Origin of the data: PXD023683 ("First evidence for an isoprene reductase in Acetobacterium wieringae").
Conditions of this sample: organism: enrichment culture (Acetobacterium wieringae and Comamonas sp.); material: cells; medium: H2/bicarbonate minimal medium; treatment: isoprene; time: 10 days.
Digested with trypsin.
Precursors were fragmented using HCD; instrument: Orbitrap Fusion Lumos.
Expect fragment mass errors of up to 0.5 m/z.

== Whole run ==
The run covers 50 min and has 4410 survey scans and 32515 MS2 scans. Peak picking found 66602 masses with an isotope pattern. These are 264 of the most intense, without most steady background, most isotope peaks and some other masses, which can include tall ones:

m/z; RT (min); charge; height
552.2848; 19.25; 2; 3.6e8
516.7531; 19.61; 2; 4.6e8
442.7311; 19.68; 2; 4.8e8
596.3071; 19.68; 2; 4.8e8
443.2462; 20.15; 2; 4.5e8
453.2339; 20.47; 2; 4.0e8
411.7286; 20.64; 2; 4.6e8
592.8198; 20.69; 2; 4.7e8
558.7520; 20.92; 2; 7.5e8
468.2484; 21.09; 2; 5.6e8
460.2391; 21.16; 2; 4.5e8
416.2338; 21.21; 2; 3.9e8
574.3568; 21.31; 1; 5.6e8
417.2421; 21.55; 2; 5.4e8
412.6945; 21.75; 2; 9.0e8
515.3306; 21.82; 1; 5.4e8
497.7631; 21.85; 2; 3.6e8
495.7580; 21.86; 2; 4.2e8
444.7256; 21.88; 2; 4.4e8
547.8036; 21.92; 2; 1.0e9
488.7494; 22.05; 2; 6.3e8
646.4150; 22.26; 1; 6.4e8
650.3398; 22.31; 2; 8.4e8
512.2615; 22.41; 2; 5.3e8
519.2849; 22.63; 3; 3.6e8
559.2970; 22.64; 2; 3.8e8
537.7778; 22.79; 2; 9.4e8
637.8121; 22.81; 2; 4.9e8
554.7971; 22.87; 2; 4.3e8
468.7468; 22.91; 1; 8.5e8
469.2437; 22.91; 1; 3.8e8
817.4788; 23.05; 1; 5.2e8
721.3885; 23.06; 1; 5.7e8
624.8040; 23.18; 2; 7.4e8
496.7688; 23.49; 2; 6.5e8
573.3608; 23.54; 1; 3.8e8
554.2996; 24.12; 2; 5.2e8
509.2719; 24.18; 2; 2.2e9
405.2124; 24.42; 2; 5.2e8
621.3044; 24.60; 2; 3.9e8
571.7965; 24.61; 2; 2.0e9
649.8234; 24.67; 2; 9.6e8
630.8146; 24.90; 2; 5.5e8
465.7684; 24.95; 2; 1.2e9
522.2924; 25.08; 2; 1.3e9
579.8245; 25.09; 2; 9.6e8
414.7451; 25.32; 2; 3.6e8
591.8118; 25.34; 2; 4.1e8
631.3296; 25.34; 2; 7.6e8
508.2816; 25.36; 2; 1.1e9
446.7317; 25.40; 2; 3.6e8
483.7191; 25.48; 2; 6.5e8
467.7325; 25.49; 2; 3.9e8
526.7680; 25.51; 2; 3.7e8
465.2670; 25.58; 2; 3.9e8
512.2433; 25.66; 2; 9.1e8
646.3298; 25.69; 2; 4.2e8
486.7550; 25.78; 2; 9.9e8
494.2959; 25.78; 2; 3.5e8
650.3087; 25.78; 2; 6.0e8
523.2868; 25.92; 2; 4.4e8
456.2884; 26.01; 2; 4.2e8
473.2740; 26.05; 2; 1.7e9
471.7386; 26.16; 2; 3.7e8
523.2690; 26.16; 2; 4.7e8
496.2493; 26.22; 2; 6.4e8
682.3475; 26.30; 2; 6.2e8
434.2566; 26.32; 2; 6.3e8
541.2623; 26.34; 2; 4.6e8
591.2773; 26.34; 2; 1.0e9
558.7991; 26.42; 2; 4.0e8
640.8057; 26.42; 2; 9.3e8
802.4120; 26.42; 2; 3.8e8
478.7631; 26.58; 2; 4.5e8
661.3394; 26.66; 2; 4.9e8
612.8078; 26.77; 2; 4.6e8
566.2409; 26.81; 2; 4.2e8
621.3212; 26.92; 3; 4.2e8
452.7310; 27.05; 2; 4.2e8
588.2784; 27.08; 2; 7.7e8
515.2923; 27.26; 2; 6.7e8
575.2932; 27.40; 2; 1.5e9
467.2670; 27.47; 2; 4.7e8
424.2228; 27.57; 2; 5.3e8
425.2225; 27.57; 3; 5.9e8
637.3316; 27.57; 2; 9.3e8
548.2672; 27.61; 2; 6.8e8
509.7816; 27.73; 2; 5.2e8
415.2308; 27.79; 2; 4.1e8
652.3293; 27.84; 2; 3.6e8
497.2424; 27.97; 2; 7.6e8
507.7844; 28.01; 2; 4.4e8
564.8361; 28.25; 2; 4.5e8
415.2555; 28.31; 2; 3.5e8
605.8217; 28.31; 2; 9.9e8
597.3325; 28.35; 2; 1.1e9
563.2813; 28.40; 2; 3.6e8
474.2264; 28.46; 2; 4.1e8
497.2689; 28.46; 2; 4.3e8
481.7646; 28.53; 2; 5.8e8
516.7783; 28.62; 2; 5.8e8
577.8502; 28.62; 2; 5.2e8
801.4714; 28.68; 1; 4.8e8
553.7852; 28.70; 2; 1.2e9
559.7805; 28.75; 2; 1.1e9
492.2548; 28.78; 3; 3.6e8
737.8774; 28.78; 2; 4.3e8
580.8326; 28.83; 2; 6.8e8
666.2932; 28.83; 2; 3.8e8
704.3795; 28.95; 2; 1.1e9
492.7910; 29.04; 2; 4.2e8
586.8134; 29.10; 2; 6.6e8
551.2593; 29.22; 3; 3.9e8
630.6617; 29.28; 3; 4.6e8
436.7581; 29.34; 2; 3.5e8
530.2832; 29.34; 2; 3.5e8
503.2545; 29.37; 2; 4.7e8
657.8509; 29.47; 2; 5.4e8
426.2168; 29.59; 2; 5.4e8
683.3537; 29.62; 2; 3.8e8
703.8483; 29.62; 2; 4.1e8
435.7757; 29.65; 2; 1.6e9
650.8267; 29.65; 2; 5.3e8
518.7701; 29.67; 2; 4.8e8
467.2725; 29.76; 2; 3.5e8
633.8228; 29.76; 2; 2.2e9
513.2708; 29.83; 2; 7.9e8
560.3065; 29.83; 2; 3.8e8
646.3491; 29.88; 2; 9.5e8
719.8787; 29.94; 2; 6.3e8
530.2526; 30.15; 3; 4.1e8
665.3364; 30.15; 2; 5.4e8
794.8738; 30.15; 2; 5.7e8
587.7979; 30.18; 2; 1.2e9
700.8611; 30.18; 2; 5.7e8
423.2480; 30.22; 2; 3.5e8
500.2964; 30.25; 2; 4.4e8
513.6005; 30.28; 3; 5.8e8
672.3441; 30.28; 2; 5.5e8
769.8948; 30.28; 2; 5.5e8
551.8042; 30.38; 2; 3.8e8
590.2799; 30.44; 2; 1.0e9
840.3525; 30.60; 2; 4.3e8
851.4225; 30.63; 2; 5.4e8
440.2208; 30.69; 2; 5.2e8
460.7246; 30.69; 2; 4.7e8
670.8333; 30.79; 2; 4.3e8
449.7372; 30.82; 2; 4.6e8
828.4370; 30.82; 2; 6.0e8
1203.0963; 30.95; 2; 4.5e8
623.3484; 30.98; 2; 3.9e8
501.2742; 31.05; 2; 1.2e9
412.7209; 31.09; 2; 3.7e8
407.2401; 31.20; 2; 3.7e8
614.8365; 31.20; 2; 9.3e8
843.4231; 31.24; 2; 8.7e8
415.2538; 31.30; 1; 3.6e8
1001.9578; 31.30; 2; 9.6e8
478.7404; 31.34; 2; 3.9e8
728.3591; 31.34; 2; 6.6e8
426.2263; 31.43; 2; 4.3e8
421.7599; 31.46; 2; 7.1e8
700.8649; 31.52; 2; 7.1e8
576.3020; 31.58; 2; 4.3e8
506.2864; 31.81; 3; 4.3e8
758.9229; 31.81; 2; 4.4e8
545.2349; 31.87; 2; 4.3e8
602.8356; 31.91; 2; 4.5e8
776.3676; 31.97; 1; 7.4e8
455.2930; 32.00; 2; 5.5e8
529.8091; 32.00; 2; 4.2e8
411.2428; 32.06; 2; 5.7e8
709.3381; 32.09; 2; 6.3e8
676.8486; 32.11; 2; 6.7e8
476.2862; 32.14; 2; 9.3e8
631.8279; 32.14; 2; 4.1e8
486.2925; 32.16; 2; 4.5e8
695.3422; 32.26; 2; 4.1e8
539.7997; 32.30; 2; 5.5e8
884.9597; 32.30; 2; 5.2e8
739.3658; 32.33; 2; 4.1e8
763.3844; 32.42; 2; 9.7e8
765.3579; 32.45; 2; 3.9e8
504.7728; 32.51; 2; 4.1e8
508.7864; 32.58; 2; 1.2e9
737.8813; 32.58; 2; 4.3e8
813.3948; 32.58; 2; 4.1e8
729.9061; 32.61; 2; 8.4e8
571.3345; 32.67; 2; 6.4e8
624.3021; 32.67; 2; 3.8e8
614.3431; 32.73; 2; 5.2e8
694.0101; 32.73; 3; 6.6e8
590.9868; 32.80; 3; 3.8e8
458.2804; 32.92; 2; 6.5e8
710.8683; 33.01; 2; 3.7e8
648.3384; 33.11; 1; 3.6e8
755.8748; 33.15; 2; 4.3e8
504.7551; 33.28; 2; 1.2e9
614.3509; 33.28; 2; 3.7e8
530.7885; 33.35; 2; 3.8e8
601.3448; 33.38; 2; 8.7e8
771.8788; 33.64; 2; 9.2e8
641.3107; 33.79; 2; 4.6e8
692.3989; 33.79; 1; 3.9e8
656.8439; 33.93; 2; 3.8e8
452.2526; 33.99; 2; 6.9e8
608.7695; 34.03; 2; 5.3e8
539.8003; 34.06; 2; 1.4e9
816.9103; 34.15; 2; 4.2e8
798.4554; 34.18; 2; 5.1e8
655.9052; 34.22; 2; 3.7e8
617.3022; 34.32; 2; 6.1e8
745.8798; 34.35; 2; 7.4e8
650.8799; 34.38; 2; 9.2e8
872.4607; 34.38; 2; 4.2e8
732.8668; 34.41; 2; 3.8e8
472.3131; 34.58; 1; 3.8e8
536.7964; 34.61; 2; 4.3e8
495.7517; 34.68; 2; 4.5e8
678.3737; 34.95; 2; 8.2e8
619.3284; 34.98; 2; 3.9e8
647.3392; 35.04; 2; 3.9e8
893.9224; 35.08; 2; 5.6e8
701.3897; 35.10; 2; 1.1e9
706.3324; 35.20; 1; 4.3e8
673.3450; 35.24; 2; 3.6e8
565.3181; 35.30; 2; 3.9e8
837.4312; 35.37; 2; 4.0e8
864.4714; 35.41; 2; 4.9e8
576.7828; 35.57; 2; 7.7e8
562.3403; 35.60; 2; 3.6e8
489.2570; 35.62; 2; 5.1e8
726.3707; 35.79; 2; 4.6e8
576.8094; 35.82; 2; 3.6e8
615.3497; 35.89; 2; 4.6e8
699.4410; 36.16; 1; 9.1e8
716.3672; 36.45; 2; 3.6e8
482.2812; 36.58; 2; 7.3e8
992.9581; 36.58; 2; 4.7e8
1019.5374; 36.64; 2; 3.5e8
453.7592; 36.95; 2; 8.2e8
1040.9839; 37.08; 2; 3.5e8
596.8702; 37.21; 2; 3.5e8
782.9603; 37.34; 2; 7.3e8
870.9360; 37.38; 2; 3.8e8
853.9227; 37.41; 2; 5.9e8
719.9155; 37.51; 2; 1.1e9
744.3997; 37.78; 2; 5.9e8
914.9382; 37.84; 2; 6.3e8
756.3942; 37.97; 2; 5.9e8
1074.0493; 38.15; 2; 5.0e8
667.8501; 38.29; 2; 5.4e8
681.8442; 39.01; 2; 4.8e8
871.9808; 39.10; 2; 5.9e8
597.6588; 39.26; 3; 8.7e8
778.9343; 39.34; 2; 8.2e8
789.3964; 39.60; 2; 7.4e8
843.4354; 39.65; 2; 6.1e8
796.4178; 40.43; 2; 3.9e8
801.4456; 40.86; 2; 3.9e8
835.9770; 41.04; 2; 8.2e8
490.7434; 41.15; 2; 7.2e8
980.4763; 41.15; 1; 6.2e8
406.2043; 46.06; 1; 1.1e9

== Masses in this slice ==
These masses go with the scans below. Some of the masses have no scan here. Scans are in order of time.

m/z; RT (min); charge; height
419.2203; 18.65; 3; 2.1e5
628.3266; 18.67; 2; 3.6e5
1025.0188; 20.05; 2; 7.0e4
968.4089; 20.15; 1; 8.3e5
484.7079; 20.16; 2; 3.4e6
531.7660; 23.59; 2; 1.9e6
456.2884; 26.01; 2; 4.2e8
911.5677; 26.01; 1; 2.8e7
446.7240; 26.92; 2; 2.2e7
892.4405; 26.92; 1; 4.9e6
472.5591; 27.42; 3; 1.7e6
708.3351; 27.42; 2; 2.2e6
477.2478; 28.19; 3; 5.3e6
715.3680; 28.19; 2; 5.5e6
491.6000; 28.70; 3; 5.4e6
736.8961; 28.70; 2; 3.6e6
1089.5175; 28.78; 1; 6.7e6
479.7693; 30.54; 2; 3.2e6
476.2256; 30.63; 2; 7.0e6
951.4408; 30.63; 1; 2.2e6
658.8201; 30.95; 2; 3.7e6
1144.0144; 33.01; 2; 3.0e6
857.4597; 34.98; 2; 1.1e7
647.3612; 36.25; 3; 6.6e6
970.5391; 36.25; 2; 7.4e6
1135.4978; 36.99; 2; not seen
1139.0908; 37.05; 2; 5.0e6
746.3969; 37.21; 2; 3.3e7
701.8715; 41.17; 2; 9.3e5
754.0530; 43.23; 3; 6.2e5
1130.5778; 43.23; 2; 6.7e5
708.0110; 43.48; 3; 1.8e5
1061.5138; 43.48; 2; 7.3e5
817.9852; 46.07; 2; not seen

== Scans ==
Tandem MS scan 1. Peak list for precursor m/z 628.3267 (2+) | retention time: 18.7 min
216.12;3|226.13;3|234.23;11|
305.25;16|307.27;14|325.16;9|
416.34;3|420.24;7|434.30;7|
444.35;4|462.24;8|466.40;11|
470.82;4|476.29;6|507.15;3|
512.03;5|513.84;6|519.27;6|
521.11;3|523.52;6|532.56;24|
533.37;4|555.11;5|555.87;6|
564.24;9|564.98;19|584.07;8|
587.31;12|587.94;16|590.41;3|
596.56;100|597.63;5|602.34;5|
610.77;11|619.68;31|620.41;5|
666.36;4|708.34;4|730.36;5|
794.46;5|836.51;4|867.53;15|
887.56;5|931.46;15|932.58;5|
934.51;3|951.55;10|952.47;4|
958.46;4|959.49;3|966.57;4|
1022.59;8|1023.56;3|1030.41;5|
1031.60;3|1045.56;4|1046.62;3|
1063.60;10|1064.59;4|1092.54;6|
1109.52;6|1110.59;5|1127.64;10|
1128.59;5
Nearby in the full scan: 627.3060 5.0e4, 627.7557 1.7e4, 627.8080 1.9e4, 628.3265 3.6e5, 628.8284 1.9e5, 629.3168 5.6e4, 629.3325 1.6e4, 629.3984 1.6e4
Annotated peaks: y(2)-H2O (216.12), b(2) (226.13), y(2) (234.23), y(3) (305.25), b(3)-H2O (307.27), y(4) (420.24), a(4) (434.30), b(4)-H2O (444.35), b(4) (462.24), y(8)^2 (466.40), y(5) (519.27), y(10)^2 (564.24), b(5) (590.41), p-H2O^2 (619.68), y(6) (666.36), y(7) (794.46), b(7) (836.51), y(8) (931.46), y(8) iso1 (932.58), b(8)-NH3 (934.51), b(8) (951.55), b(8) iso1 (952.47), b(9) (1022.59), b(9) iso1 (1023.56), b(10)-NH3 (1092.54), y(10) (1127.64), y(10) iso1 (1128.59)
Likeliest peptide: KPVHQM(+15.99)VDASK
Assignment confidence: 99%
Competing matches: nothing close

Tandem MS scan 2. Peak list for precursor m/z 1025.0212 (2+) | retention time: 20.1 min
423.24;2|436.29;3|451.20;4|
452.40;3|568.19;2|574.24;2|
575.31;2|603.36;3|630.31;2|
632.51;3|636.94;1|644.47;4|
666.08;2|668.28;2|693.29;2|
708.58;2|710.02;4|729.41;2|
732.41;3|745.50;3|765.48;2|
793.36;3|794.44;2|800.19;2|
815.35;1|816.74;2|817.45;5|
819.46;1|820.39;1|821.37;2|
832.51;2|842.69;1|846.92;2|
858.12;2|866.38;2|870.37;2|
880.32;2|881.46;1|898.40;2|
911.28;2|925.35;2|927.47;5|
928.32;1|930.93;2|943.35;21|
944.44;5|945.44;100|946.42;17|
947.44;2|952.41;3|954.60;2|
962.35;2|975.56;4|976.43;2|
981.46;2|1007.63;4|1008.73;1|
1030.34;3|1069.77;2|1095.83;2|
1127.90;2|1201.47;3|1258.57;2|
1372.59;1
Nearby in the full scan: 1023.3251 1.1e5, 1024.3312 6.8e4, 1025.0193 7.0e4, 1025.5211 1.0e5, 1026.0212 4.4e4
Annotated peaks: no ion series assigned
Likeliest peptide: none found

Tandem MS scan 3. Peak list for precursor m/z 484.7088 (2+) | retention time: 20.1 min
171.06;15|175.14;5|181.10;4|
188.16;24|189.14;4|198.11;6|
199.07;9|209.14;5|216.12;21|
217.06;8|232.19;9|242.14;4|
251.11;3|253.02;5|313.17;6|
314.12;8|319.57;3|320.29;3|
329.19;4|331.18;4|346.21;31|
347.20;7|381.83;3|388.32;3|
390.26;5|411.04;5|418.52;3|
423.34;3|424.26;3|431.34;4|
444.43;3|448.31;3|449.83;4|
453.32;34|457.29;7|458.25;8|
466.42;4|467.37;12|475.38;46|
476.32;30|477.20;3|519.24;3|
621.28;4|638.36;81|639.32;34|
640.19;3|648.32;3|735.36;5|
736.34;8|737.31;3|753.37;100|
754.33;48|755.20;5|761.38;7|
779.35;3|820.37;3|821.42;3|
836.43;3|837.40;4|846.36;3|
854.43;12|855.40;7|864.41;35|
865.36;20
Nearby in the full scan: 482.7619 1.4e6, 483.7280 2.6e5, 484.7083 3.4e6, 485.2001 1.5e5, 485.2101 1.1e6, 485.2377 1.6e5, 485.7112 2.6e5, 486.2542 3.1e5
Annotated peaks: y(1) (175.14), a(2) (188.16), b(2)-H2O (198.11), b(2)-NH3 (199.07), b(2) (216.12), y(2) (232.19), b(3)-H2O (313.17), b(3)-NH3 (314.12), y(3)-NH3 (329.19), b(3) (331.18), y(3) (346.21), y(4)-H2O (457.29), y(4)-NH3 (458.25), y(4) (475.38), y(5)-NH3 (621.28), y(5) (638.36), y(5) iso1 (639.32), y(6)-H2O (735.36), y(6)-NH3 (736.34), y(6) (753.37), y(6) iso1 (754.33), y(7)-H2O (836.43), y(7)-NH3 (837.40), y(7) (854.43), y(7) iso1 (855.40)
Likeliest peptide: NTDYENGR
Assignment confidence: 99%
Competing matches: nothing close

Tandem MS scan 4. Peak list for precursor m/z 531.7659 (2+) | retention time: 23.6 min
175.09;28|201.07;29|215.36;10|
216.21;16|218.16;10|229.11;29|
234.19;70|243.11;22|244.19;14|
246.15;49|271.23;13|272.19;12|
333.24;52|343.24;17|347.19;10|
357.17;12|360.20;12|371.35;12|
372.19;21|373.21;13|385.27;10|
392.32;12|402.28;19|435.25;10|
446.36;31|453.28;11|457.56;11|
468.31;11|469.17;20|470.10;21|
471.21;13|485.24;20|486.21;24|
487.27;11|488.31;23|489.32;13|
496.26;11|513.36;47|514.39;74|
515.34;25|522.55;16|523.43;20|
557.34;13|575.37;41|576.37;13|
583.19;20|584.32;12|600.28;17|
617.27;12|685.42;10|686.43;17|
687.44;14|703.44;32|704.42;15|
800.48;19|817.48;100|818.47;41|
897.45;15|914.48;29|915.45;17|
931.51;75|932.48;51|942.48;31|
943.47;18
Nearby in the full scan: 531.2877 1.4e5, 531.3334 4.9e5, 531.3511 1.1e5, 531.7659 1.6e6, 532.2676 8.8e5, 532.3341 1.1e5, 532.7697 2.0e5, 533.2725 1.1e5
Annotated peaks: y(2)-H2O (216.21), a(2) (218.16), b(2)-NH3 (229.11), y(2) (234.19), b(2) (246.15), y(3) (333.24), b(3)-NH3 or y(6)-H2O^2 (343.24), b(3) (360.20), y(4) (446.36), b(4) (488.31), y(5)-H2O (557.34), y(5) (575.37), y(5) iso1 (576.37), b(5)-NH3 (600.28), b(5) (617.27), y(6)-H2O (685.42), y(6)-NH3 (686.43), y(6) (703.44), y(6) iso1 (704.42), y(7)-NH3 (800.48), y(7) (817.48), y(7) iso1 (818.47), y(8)-NH3 (914.48), y(8)-NH3 iso1 (915.45), y(8) (931.51), y(8) iso1 (932.48)
Likeliest peptide: MNNQEIVSK
Assignment confidence: 99%
Competing matches: nothing close

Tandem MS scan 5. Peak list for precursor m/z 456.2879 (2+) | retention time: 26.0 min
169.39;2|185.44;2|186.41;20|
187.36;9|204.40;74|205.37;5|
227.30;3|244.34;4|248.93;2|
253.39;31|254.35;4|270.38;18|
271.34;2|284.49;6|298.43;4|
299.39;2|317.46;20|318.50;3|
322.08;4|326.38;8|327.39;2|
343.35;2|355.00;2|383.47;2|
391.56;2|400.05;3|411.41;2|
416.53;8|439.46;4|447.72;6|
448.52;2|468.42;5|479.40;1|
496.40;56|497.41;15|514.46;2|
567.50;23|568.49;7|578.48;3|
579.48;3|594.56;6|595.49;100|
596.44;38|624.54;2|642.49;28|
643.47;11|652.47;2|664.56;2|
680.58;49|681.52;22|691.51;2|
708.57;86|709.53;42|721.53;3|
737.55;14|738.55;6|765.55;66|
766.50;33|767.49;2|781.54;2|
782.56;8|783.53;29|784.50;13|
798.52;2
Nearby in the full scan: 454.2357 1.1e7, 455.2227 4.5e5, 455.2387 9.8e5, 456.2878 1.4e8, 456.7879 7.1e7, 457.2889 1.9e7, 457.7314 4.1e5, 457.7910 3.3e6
Annotated peaks: y(2) (204.40), b(2) (270.38), y(3) (317.46), y(7)^2 (400.05), y(4) (416.53), a(4) (468.42), b(4) (496.40), b(4) iso1 (497.41), a(5) (567.50), b(5)-NH3 (578.48), b(5) (595.49), b(5) iso1 (596.44), y(6) (642.49), y(6) iso1 (643.47), b(6) (708.57), b(6) iso1 (709.53), a(7) (737.55), b(7) (765.55), b(7) iso1 (766.50)
Likeliest peptide: LRPEVLGK
Assignment confidence: 98%
Competing matches: nothing close

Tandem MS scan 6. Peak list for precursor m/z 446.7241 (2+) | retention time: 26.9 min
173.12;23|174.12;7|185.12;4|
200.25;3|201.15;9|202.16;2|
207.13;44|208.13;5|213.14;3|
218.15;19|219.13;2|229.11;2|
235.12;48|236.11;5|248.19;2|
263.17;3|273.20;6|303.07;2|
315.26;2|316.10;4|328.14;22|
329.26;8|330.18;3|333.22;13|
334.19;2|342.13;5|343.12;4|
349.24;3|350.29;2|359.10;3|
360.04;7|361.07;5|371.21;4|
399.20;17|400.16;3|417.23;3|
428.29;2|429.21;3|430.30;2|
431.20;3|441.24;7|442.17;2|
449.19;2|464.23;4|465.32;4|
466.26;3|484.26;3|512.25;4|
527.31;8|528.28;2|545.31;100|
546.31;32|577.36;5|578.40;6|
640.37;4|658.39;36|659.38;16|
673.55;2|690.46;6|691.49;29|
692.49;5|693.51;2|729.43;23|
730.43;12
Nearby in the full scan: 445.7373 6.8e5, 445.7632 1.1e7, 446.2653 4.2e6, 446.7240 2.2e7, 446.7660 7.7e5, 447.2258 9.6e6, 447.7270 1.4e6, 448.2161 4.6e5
Annotated peaks: y(2)-NH3 (201.15), a(2) (207.13), y(2) (218.15), b(2) (235.12), y(3) (333.22), y(4)-NH3 (431.20), y(5)-H2O (527.31), y(5) (545.31), y(5) iso1 (546.31), y(6)-H2O (640.37), y(6) (658.39), y(6) iso1 (659.38), y(7) (729.43), y(7) iso1 (730.43)
Likeliest peptide: YALPDDAK
Assignment confidence: 85%
Competing matches: something else 15%

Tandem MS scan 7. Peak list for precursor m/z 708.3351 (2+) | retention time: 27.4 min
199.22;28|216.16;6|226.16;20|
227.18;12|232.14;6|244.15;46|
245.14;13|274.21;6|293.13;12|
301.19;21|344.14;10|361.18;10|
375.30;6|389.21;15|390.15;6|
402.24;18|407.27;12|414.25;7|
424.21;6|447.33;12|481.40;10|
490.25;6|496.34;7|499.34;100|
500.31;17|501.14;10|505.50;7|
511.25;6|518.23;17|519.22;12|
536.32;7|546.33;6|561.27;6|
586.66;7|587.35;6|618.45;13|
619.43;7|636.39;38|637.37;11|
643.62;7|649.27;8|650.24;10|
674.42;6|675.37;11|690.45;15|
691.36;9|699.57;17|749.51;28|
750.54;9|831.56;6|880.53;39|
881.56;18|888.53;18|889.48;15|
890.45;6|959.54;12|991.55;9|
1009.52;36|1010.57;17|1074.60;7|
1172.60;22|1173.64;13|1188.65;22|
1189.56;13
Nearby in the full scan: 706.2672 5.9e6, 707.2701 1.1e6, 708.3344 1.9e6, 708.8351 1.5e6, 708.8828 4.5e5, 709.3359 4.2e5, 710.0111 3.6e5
Annotated peaks: a(2) (216.16), b(2)-H2O or y(2)-H2O (226.16), b(2) or y(2) (244.15), y(3) (301.19), y(7)^2 (375.30), b(3)-H2O (389.21), y(4) (402.24), b(3) (407.27), y(5)-H2O (481.40), y(9)-H2O^2 (496.34), y(5) (499.34), y(5) iso1 (500.31), y(9)^2 (505.50), b(4)-H2O (518.23), b(4) (536.32), y(6) (636.39), y(6) iso1 (637.37), b(5)-H2O (649.27), b(5)-NH3 (650.24), p-H2O^2 (699.57), y(7) (749.51), y(7) iso1 (750.54), y(8) (880.53), y(8) iso1 (881.56), y(9)-H2O (991.55), y(9) (1009.52), y(9) iso1 (1010.57), y(10) (1172.60), y(10) iso1 (1173.64)
Likeliest peptide: ENYEMLHPTGPK
Assignment confidence: 99%
Competing matches: nothing close

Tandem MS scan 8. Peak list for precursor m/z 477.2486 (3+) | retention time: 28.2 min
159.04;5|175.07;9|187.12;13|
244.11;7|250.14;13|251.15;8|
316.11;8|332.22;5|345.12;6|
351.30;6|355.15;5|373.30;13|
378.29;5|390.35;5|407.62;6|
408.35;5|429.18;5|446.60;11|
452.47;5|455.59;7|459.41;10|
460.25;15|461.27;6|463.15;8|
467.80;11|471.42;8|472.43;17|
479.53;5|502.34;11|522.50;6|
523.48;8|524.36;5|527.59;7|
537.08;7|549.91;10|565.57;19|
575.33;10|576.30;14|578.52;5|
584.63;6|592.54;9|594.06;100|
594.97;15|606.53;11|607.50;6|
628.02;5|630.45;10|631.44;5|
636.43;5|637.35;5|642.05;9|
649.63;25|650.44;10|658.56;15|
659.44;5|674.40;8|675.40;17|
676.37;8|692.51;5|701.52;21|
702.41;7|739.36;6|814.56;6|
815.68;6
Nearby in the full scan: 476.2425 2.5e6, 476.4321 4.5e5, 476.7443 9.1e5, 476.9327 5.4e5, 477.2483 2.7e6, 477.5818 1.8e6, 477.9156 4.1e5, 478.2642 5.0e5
Annotated peaks: y(1) (175.07), b(3) (244.11), y(6)^2 (351.30), y(3) (373.30), y(8)^2 (472.43), y(4) (502.34), y(10)^2 (565.57), y(11)^2 (594.06), y(5) (630.45), y(5) iso1 (631.44), y(12)^2 (658.56), y(6) (701.52), y(6) iso1 (702.41), y(7) (814.56)
Likeliest peptide: GGEGGEELAKEVVR
Assignment confidence: 99%
Competing matches: nothing close

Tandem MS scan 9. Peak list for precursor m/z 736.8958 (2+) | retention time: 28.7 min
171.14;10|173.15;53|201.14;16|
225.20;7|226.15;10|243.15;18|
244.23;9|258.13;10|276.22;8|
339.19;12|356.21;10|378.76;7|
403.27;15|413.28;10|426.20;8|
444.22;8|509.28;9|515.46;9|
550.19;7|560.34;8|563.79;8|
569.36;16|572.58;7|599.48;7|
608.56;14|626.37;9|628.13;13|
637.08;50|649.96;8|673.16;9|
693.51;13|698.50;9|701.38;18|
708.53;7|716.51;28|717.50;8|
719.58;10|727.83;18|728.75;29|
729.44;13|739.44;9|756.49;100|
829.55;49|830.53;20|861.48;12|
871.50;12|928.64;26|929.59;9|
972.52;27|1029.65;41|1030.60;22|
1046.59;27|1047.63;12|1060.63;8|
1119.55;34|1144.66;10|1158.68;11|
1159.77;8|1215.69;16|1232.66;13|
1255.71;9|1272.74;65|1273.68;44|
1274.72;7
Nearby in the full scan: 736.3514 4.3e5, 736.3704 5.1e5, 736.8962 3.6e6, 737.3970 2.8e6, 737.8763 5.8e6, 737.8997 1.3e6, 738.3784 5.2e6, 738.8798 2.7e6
Annotated peaks: a(2) (173.15), b(2) (201.14), b(3) (258.13), y(2) (276.22), y(3) (413.28), b(5)-H2O (426.20), b(5) (444.22), y(8)^2 (515.46), y(4) (569.36), y(10)^2 (608.56), b(7)-H2O (626.37), y(11)^2 (637.08), y(12)^2 (693.51), y(5)-H2O (698.50), y(5) (716.51), y(5) iso1 (717.50), p-H2O^2 (727.83), a(8) (729.44), b(8)-H2O (739.44), y(6) (829.55), y(6) iso1 (830.53), y(7) (928.64), y(7) iso1 (929.59), y(8) (1029.65), y(8) iso1 (1030.60), b(10) (1060.63), y(9) (1158.68), y(9) iso1 (1159.77), y(10) (1215.69), y(11)-NH3 (1255.71), y(11) (1272.74), y(11) iso1 (1273.68)
Likeliest peptide: SLGGETVLFRHEK
Assignment confidence: 99%
Competing matches: nothing close

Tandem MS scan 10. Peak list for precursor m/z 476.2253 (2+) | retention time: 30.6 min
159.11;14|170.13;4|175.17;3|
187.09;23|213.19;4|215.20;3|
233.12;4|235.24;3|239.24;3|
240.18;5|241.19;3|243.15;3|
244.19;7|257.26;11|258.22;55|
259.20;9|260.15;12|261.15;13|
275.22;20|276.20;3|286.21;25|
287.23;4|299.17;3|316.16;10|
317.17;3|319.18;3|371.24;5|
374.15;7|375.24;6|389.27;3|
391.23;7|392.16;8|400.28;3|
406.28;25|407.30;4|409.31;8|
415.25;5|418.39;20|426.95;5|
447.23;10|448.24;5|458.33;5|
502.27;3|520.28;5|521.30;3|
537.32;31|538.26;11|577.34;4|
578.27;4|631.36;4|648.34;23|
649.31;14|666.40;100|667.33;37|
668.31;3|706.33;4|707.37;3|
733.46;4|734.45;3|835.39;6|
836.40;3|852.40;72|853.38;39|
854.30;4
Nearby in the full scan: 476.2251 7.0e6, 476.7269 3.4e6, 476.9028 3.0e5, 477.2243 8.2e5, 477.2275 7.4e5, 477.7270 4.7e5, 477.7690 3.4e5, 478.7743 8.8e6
Annotated peaks: immonium W (159.11), y(2)-H2O (257.26), a(2) (258.22), y(2) (275.22), b(2) (286.21), y(3)-NH3 (389.27), y(3) (406.28), y(3) iso1 (407.30), b(3) (415.25), y(4)-NH3 (520.28), y(4) (537.32), y(4) iso1 (538.26), y(5)-H2O (648.34), y(5) (666.40), y(5) iso1 (667.33), y(6)-NH3 (835.39), y(6)-NH3 iso1 (836.40), y(6) (852.40), y(6) iso1 (853.38)
Likeliest peptide: VWEMMQK
Assignment confidence: 90%
Competing matches: nothing close

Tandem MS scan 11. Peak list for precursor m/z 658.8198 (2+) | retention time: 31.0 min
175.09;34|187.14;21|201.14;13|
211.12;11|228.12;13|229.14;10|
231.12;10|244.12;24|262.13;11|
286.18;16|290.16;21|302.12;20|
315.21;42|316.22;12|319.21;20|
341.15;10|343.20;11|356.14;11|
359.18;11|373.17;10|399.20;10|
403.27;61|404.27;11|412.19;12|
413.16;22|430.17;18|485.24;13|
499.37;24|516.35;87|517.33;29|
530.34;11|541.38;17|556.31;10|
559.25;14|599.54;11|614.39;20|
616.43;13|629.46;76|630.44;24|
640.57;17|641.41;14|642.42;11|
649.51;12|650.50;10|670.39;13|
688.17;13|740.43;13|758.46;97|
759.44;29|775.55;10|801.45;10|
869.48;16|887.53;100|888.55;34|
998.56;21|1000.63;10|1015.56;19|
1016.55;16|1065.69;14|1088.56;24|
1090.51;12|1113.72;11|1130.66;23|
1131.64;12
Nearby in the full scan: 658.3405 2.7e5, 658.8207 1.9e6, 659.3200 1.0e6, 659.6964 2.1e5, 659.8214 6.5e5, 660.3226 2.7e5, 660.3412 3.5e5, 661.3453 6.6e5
Annotated peaks: y(1) (175.09), b(2) (187.14), y(2) (290.16), b(3) (302.12), y(5)^2 (315.21), y(3) (403.27), y(3) iso1 (404.27), b(4)-H2O (412.19), b(4)-NH3 (413.16), b(4) (430.17), y(4) (516.35), y(4) iso1 (517.33), b(5) (559.25), y(5) (629.46), y(5) iso1 (630.44), b(6) (688.17), y(6)-H2O (740.43), y(6) (758.46), y(6) iso1 (759.44), b(7) (801.45), y(7)-H2O (869.48), y(7) (887.53), y(7) iso1 (888.55), y(8)-NH3 (998.56), y(8) (1015.56), y(8) iso1 (1016.55), y(9) (1130.66), y(9) iso1 (1131.64)
Likeliest peptide: ADDQEEIILDR
Assignment confidence: 99%
Competing matches: nothing close

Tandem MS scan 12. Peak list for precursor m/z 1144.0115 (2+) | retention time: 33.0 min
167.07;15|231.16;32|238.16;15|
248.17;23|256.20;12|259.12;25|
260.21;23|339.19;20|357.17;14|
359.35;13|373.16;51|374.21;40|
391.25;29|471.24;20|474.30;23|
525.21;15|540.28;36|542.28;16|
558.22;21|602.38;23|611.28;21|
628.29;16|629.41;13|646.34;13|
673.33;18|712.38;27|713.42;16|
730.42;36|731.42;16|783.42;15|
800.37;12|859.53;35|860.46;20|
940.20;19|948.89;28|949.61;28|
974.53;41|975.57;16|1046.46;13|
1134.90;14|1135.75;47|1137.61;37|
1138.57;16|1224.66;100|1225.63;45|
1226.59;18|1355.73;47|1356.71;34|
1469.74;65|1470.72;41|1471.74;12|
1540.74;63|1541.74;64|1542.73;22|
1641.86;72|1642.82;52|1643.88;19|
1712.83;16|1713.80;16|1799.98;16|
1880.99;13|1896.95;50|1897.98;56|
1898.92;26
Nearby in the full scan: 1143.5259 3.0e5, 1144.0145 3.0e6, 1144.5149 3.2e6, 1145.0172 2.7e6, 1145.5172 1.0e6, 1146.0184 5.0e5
Annotated peaks: a(2) (248.17), b(2)-NH3 (259.12), y(3) (359.35), b(3)-H2O (373.16), b(3) (391.25), b(4)-NH3 (471.24), y(4) (474.30), b(5)-NH3 (558.22), y(5) (602.38), b(6)-H2O (628.29), b(6) (646.34), y(6)-H2O (712.38), y(6) or b(7)-NH3 (730.42), b(8)-H2O (800.37), y(7) (859.53), y(7) iso1 (860.46), y(17)-H2O^2 (940.20), y(17)^2 (948.89), y(8) (974.53), y(8) iso1 (975.57), b(10)-NH3 (1046.46), p-H2O^2 (1134.90), y(9) (1137.61), y(9) iso1 (1138.57), y(10) (1224.66), y(10) iso1 (1225.63), y(11) (1355.73), y(11) iso1 (1356.71), y(12) (1469.74), y(12) iso1 (1470.72), y(13) (1540.74), y(13) iso1 (1541.74), y(14) (1641.86), y(14) iso1 (1642.82), y(15) (1712.83), y(15) iso1 (1713.80), y(16) (1799.98), y(17) (1896.95), y(17) iso1 (1897.98)
Likeliest peptide: QFDPSATANMSYDEQQDVLK
Assignment confidence: 99%
Competing matches: nothing close

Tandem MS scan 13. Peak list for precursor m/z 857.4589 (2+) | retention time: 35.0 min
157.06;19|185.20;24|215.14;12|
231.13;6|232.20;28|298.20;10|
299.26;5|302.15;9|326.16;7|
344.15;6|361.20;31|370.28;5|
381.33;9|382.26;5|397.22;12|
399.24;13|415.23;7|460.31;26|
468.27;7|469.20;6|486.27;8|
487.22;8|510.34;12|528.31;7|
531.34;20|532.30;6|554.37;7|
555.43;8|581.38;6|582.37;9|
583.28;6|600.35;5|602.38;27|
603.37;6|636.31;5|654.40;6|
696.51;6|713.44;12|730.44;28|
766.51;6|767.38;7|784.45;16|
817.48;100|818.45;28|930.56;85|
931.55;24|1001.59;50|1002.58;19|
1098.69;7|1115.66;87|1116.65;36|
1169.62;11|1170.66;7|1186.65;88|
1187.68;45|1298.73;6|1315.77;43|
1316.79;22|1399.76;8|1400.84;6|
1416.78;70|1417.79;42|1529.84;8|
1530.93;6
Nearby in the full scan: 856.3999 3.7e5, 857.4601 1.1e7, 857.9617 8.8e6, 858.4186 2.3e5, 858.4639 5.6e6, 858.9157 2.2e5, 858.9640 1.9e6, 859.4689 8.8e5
Annotated peaks: a(2) or y(1)-H2O (157.06), b(2) (185.20), y(2)-NH3 (215.14), y(2) (232.20), b(3) (298.20), y(3)-NH3 (344.15), y(3) (361.20), b(4)-H2O (381.33), b(4) (399.24), y(4) (460.31), b(5)-H2O (510.34), b(5) (528.31), y(5) (531.34), y(5) iso1 (532.30), b(6)-H2O (581.38), b(6)-NH3 (582.37), y(6) (602.38), y(6) iso1 (603.37), b(7)-NH3 (696.51), b(7) (713.44), y(7) (730.44), b(8)-H2O (766.51), b(8)-NH3 (767.38), b(8) (784.45), y(8) (817.48), y(8) iso1 (818.45), y(9) (930.56), y(9) iso1 (931.55), y(10) (1001.59), y(10) iso1 (1002.58), y(11)-NH3 (1098.69), y(11) (1115.66), y(11) iso1 (1116.65), y(12)-NH3 (1169.62), y(12)-NH3 iso1 (1170.66), y(12) (1186.65), y(12) iso1 (1187.68), y(13)-NH3 (1298.73), y(13) (1315.77), y(13) iso1 (1316.79), y(14)-NH3 (1399.76), y(14)-NH3 iso1 (1400.84), y(14) (1416.78), y(14) iso1 (1417.79), y(15) (1529.84), y(15) iso1 (1530.93)
Likeliest peptide: ALITEANALSQAAVEGR
Assignment confidence: 99%
Competing matches: nothing close

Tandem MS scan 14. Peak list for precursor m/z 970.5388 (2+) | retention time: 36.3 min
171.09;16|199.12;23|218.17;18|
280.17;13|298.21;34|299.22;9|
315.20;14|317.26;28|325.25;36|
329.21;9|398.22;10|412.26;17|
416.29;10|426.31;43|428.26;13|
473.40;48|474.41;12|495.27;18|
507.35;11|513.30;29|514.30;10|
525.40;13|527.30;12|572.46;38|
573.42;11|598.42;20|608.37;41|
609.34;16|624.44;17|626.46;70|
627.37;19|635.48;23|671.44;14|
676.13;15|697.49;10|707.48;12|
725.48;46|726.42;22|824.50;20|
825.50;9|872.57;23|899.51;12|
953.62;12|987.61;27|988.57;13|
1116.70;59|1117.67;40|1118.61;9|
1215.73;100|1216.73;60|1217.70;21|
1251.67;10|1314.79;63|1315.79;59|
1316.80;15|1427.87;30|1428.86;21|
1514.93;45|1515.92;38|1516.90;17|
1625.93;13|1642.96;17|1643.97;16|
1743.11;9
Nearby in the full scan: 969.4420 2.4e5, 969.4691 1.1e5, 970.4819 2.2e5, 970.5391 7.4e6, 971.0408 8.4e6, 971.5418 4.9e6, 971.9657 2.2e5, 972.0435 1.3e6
Annotated peaks: a(2) (171.09), b(2) (199.12), y(2) (218.17), b(3)-H2O (280.17), b(3) (298.21), y(3) (317.26), a(4) or y(4)-H2O (398.22), y(4) (416.29), b(4) (426.31), y(5) (473.40), y(5) iso1 (474.41), b(5)-H2O (495.27), b(5) (513.30), b(5) iso1 (514.30), y(6) (572.46), y(6) iso1 (573.42), a(6) (598.42), b(6)-H2O or y(12)^2 (608.37), b(6) (626.46), b(6) iso1 (627.37), y(7) (671.44), a(7) (697.49), b(7)-H2O (707.48), b(7) (725.48), b(7) iso1 (726.42), b(8) (824.50), b(8) iso1 (825.50), y(9) (872.57), b(9) (953.62), y(10) (987.61), y(10) iso1 (988.57), y(11) (1116.70), y(11) iso1 (1117.67), y(12) (1215.73), y(12) iso1 (1216.73), b(12)-H2O (1251.67), y(13) (1314.79), y(13) iso1 (1315.79), y(14) (1427.87), y(14) iso1 (1428.86), y(15) (1514.93), y(15) iso1 (1515.92), y(16)-NH3 (1625.93), y(16) (1642.96), y(16) iso1 (1643.97)
Likeliest peptide: TPVQSLVVEDNSVVGVVAK
Assignment confidence: 99%
Competing matches: nothing close

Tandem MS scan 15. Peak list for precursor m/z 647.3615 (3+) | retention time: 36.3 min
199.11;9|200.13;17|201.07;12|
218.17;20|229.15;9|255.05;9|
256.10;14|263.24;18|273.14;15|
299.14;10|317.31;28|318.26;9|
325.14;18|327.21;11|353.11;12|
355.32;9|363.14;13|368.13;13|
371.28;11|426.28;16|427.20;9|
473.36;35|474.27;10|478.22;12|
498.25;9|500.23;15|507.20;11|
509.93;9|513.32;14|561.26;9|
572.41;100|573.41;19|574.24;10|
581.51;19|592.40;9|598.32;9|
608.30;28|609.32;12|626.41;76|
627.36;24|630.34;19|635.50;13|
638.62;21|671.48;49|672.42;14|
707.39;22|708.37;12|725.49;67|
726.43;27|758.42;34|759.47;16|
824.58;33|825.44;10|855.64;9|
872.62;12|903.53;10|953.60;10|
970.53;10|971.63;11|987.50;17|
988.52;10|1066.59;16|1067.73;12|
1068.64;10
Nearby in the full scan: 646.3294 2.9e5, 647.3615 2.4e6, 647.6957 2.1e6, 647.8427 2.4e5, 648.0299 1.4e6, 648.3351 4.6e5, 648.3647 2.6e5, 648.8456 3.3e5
Same neutral mass as scan 14, in a different charge state and at about the same time. Shared peaks include that scan's b(9), y(2), y(3), y(5), y(6), y(7), y(9) and y(10).
Annotated peaks: b(2) (199.11), y(2)-H2O (200.13), y(2) (218.17), y(3) (317.31), b(4) (426.28), y(5) (473.36), y(5) iso1 (474.27), b(5) (513.32), y(6) (572.41), y(6) iso1 (573.41), y(12)^2 or b(6)-H2O (608.30), b(6) (626.41), b(6) iso1 (627.36), b(12)^2 (635.50), y(7) (671.48), y(7) iso1 (672.42), b(7) (725.49), b(7) iso1 (726.43), y(8) (758.42), y(8) iso1 (759.47), b(8) (824.58), b(8) iso1 (825.44), y(9) (872.62), b(9) (953.60), y(10) (987.50), y(10) iso1 (988.52)
Likeliest peptide: TPVQSLVVEDNSVVGVVAK
Assignment confidence: 99%
Competing matches: nothing close

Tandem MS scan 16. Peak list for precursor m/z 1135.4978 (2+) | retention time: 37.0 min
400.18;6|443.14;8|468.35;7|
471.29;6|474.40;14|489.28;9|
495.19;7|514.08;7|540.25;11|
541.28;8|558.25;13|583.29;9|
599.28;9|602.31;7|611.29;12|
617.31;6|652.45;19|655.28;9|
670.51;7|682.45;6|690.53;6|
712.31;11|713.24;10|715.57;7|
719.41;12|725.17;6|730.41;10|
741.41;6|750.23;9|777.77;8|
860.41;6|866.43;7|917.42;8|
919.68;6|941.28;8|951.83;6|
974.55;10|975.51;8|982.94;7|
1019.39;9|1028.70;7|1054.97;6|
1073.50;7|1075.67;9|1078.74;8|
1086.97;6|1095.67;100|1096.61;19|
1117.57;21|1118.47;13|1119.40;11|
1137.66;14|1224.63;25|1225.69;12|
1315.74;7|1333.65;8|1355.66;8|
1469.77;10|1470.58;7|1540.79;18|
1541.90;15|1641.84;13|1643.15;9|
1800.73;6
Compared with scan 12, the neutral mass is about 17.03 Da lighter. The peaks in common include that scan's y(5), y(8), y(9), y(10), y(11), y(12), y(13) and y(14).
Annotated peaks: a(4) (443.14), b(4) (471.29), y(4) (474.40), b(5)-H2O (540.25), b(5) (558.25), y(5) (602.31), b(6)-H2O (611.29), b(7)-H2O (712.31), b(7) or y(6) (730.41), y(8) (974.55), y(8) iso1 (975.51), y(9) (1137.66), y(10) (1224.63), y(10) iso1 (1225.69), y(11) (1355.66), y(12) (1469.77), y(12) iso1 (1470.58), y(13) (1540.79), y(13) iso1 (1541.90), y(14) (1641.84)
Likeliest peptide: (-17.03)-QFDPSATANMSYDEQQDVLK
Assignment confidence: 99%
Competing matches: nothing close

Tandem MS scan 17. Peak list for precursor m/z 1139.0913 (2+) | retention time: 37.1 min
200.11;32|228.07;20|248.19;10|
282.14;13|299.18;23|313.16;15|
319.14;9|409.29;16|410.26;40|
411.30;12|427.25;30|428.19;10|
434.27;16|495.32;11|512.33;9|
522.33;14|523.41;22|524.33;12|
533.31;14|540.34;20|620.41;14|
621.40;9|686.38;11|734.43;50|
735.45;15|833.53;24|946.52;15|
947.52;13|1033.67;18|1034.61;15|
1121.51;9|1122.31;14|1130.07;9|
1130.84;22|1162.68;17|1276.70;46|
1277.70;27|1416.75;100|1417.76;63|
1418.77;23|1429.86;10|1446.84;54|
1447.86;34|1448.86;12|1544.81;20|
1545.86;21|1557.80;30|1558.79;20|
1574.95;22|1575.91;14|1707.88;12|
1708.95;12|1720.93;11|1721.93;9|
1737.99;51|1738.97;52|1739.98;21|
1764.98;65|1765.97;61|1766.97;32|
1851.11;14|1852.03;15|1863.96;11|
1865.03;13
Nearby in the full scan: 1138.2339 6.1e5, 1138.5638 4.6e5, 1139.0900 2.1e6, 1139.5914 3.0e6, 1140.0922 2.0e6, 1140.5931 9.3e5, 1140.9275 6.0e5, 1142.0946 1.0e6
Annotated peaks: a(2) (200.11), b(2) (228.07), y(2) (248.19), b(3)-NH3 (282.14), b(3) (299.18), y(3) (319.14), b(4)-H2O (409.29), b(4)-NH3 (410.26), b(4)-NH3 iso1 (411.30), b(4) (427.25), b(4) iso1 (428.19), y(4) (434.27), a(5) (512.33), b(5)-H2O (522.33), b(5)-NH3 (523.41), y(5) (533.31), b(5) (540.34), y(6) (620.41), b(6)-NH3 (686.38), y(7) (734.43), y(7) iso1 (735.45), y(8) (833.53), y(9) (946.52), y(10) (1033.67), y(10) iso1 (1034.61), p-H2O^2 (1130.07), y(11) (1162.68), y(12) (1276.70), y(12) iso1 (1277.70), y(14)-NH3 (1429.86), y(14) (1446.84), y(14) iso1 (1447.86), y(15)-NH3 (1557.80), y(15)-NH3 iso1 (1558.79), y(15) (1574.95), y(15) iso1 (1575.91), y(16)-NH3 (1720.93), y(16)-NH3 iso1 (1721.93), y(16) (1737.99), y(16) iso1 (1738.97), y(17) (1851.11), y(17) iso1 (1852.03)
Likeliest peptide: QVAQIYQGINESLVNSVDATK
Assignment confidence: 99%
Competing matches: nothing close

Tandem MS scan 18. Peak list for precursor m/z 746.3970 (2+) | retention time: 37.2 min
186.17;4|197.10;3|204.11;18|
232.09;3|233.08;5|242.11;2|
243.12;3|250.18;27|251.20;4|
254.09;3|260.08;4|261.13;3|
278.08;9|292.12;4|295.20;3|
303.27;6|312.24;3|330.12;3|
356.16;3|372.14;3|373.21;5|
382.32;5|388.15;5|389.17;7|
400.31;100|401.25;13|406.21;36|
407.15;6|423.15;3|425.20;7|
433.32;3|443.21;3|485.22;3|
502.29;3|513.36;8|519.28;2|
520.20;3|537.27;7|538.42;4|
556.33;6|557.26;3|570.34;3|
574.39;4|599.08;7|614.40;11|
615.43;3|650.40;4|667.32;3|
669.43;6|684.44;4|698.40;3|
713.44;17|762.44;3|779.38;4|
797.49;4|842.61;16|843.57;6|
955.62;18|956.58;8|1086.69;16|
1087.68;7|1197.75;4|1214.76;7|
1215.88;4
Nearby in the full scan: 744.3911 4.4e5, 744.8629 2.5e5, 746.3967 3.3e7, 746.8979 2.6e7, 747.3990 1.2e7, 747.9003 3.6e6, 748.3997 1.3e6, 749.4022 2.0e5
Annotated peaks: y(2)-H2O (186.17), y(2) (204.11), a(2) (250.18), b(2)-H2O (260.08), b(2) (278.08), y(3) (303.27), y(4)-H2O (382.32), b(3)-H2O (388.15), b(3)-NH3 (389.17), y(4) (400.31), y(4) iso1 (401.25), b(3) (406.21), b(3) iso1 (407.15), y(5) (513.36), b(4)-H2O (519.28), b(4)-NH3 (520.20), b(4) (537.27), y(6) (614.40), y(6) iso1 (615.43), b(5) (650.40), y(7) (713.44), b(6)-NH3 (762.44), b(6) (779.38), y(8) (842.61), y(8) iso1 (843.57), y(9) (955.62), y(9) iso1 (956.58), y(10) (1086.69), y(10) iso1 (1087.68), y(11)-NH3 (1197.75), y(11) (1214.76), y(11) iso1 (1215.88)
Likeliest peptide: NYQMLEVTIPVGK
Assignment confidence: 99%
Competing matches: nothing close

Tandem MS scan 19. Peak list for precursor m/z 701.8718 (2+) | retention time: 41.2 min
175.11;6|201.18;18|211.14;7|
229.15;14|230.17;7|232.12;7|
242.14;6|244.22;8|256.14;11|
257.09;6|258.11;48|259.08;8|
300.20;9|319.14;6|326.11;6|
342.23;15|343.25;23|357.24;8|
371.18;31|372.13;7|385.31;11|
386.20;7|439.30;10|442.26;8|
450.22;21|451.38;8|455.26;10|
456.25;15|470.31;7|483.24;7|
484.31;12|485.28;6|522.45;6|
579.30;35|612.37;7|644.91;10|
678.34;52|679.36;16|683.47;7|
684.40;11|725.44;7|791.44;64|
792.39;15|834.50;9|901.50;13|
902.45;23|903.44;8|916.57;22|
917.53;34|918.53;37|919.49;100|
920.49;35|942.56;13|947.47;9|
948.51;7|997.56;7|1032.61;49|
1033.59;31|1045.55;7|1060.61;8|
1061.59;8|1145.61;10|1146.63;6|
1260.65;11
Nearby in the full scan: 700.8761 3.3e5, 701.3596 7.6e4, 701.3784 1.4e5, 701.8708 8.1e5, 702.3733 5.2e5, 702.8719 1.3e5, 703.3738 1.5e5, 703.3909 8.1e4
Annotated peaks: y(1) (175.11), y(2) (232.12), b(3) (258.11), y(3) (319.14), a(4) (343.25), b(4) (371.18), b(4) iso1 (372.13), y(4) (450.22), y(4) iso1 (451.38), a(5) (456.25), b(5) (484.31), y(5) (579.30), b(6) (612.37), y(6) (678.34), y(6) iso1 (679.36), b(7) (725.44), y(7) (791.44), y(7) iso1 (792.39), y(8)-H2O (901.50), y(8)-NH3 (902.45), y(8)-NH3 iso1 (903.44), y(8) (919.49), y(8) iso1 (920.49), y(9) (1032.61), y(9) iso1 (1033.59), y(10) (1145.61), y(10) iso1 (1146.63), y(11) (1260.65)
Likeliest peptide: AADLLQLVEMSGR
Assignment confidence: 99%
Competing matches: nothing close

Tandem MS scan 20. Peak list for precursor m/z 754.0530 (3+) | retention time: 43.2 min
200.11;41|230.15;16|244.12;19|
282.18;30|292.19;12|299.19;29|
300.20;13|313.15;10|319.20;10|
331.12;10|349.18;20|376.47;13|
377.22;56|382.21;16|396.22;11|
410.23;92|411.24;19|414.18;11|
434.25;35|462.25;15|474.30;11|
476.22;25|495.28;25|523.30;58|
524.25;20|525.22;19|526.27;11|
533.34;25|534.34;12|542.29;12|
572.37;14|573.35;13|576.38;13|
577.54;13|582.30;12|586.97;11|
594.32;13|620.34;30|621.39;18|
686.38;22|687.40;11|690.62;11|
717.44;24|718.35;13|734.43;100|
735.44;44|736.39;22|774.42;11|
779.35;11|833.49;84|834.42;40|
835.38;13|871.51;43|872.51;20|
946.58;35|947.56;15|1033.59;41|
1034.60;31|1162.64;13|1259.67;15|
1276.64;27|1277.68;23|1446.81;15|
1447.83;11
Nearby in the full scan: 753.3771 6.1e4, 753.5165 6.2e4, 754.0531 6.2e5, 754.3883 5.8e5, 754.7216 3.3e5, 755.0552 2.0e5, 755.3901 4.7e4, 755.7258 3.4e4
Against scan 17, the neutral mass is about 17.03 Da lighter. Shared peaks include scan 17's y(6), y(7), y(8), y(9), y(10), y(11), y(12) and y(14). Shifted by that mass: scan 17's b(3) to 282.18, b(4) to 410.23, b(5) to 523.30.
Annotated peaks: y(2)-H2O (230.15), b(3) (282.18), y(3) (319.20), a(4) (382.21), b(4) (410.23), b(4) iso1 (411.24), y(4) (434.25), a(5) (495.28), b(5) (523.30), b(5) iso1 (524.25), y(5) (533.34), y(11)^2 (582.30), y(6) (620.34), b(6) (686.38), b(6) iso1 (687.40), y(7) (734.43), y(7) iso1 (735.44), y(8) (833.49), y(8) iso1 (834.42), b(8) (871.51), b(8) iso1 (872.51), y(9) (946.58), y(9) iso1 (947.56), y(10) (1033.59), y(10) iso1 (1034.60), y(11) (1162.64), y(12)-NH3 (1259.67), y(12) (1276.64), y(12) iso1 (1277.68), y(14) (1446.81), y(14) iso1 (1447.83)
Likeliest peptide: (-17.03)-QVAQIYQGINESLVNSVDATK
Assignment confidence: 99%
Competing matches: nothing close

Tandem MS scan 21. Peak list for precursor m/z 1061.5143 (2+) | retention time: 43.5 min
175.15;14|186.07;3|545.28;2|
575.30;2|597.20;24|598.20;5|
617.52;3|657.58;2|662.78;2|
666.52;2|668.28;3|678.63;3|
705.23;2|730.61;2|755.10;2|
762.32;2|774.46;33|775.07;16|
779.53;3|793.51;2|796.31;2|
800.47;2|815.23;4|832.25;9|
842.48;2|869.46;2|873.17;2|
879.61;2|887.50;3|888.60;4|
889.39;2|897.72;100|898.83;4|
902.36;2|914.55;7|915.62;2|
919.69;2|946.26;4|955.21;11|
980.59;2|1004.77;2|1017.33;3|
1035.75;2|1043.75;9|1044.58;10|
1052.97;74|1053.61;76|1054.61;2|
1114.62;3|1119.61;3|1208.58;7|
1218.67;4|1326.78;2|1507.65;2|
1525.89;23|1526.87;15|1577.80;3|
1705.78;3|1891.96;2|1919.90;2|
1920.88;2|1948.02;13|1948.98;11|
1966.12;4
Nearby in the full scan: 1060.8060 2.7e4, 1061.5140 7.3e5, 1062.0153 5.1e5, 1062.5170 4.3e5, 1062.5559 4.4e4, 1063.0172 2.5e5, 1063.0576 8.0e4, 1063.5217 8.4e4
Annotated peaks: y(1) (175.15), a(2) (186.07), y(4) (545.28), b(5) (597.20), b(5) iso1 (598.20), b(6) (668.28), b(7) (796.31), y(7) (800.47), y(8) (914.55), y(8) iso1 (915.62), y(17)^2 (955.21), a(9) (980.59), y(18)^2 (1004.77), y(9) (1043.75), p-H2O^2 (1052.97), y(10) (1114.62), b(11) (1208.58), y(12) (1326.78), y(14) (1525.89), y(14) iso1 (1526.87), b(15) (1577.80), b(16) (1705.78), y(17)-NH3 (1891.96), a(18) (1919.90), b(18) (1948.02), b(18) iso1 (1948.98)
Likeliest peptide: NVDMDAQLVAENIAAQLER + a sodium ion in place of a proton (+21.982 Da) (site open)
Assignment confidence: 90%
Competing matches: nothing close

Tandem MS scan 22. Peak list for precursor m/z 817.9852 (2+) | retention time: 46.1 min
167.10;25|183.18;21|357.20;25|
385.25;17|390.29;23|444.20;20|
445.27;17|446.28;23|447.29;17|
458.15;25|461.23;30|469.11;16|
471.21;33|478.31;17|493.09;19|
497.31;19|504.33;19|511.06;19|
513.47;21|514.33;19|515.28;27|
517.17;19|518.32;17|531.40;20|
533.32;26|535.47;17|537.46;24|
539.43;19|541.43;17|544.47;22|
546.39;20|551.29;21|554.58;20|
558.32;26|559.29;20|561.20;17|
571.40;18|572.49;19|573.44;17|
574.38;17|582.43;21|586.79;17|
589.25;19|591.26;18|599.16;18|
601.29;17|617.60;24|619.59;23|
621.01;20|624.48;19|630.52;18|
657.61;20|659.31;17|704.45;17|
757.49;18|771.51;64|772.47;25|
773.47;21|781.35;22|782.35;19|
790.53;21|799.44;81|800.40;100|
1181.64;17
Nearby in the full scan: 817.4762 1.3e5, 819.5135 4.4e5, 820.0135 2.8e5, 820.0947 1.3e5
Annotated peaks: no ion series assigned
Likeliest peptide: not identified

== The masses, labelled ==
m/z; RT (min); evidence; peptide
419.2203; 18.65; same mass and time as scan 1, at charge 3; KPVHQM(+15.99)VDASK
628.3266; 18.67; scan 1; KPVHQM(+15.99)VDASK
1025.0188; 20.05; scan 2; unknown
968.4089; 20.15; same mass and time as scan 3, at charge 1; NTDYENGR
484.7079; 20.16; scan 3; NTDYENGR
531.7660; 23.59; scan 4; MNNQEIVSK
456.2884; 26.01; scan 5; LRPEVLGK
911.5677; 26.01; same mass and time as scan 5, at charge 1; LRPEVLGK
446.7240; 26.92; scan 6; YALPDDAK
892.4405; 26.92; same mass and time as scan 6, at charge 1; YALPDDAK
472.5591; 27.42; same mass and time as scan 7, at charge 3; ENYEMLHPTGPK
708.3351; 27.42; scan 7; ENYEMLHPTGPK
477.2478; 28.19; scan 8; GGEGGEELAKEVVR
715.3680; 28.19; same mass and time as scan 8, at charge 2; GGEGGEELAKEVVR
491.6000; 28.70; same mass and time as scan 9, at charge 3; SLGGETVLFRHEK
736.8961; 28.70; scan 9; SLGGETVLFRHEK
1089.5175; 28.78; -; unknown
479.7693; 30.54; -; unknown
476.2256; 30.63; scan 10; VWEMMQK
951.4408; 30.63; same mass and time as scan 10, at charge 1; VWEMMQK
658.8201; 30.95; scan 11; ADDQEEIILDR
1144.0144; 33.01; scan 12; QFDPSATANMSYDEQQDVLK
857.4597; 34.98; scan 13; ALITEANALSQAAVEGR
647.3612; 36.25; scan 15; TPVQSLVVEDNSVVGVVAK
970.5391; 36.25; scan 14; TPVQSLVVEDNSVVGVVAK
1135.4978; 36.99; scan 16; (-17.03)-QFDPSATANMSYDEQQDVLK
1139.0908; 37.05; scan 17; QVAQIYQGINESLVNSVDATK
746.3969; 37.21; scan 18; NYQMLEVTIPVGK
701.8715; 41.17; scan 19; AADLLQLVEMSGR
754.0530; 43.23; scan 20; (-17.03)-QVAQIYQGINESLVNSVDATK
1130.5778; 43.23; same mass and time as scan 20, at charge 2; (-17.03)-QVAQIYQGINESLVNSVDATK
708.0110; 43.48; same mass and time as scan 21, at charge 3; NVDMDAQLVAENIAAQLER with a sodium ion in place of a proton (+21.982 Da) (unlocalised)
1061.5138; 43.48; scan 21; NVDMDAQLVAENIAAQLER + a sodium ion in place of a proton (+21.982 Da) (site open)
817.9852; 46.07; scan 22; unknown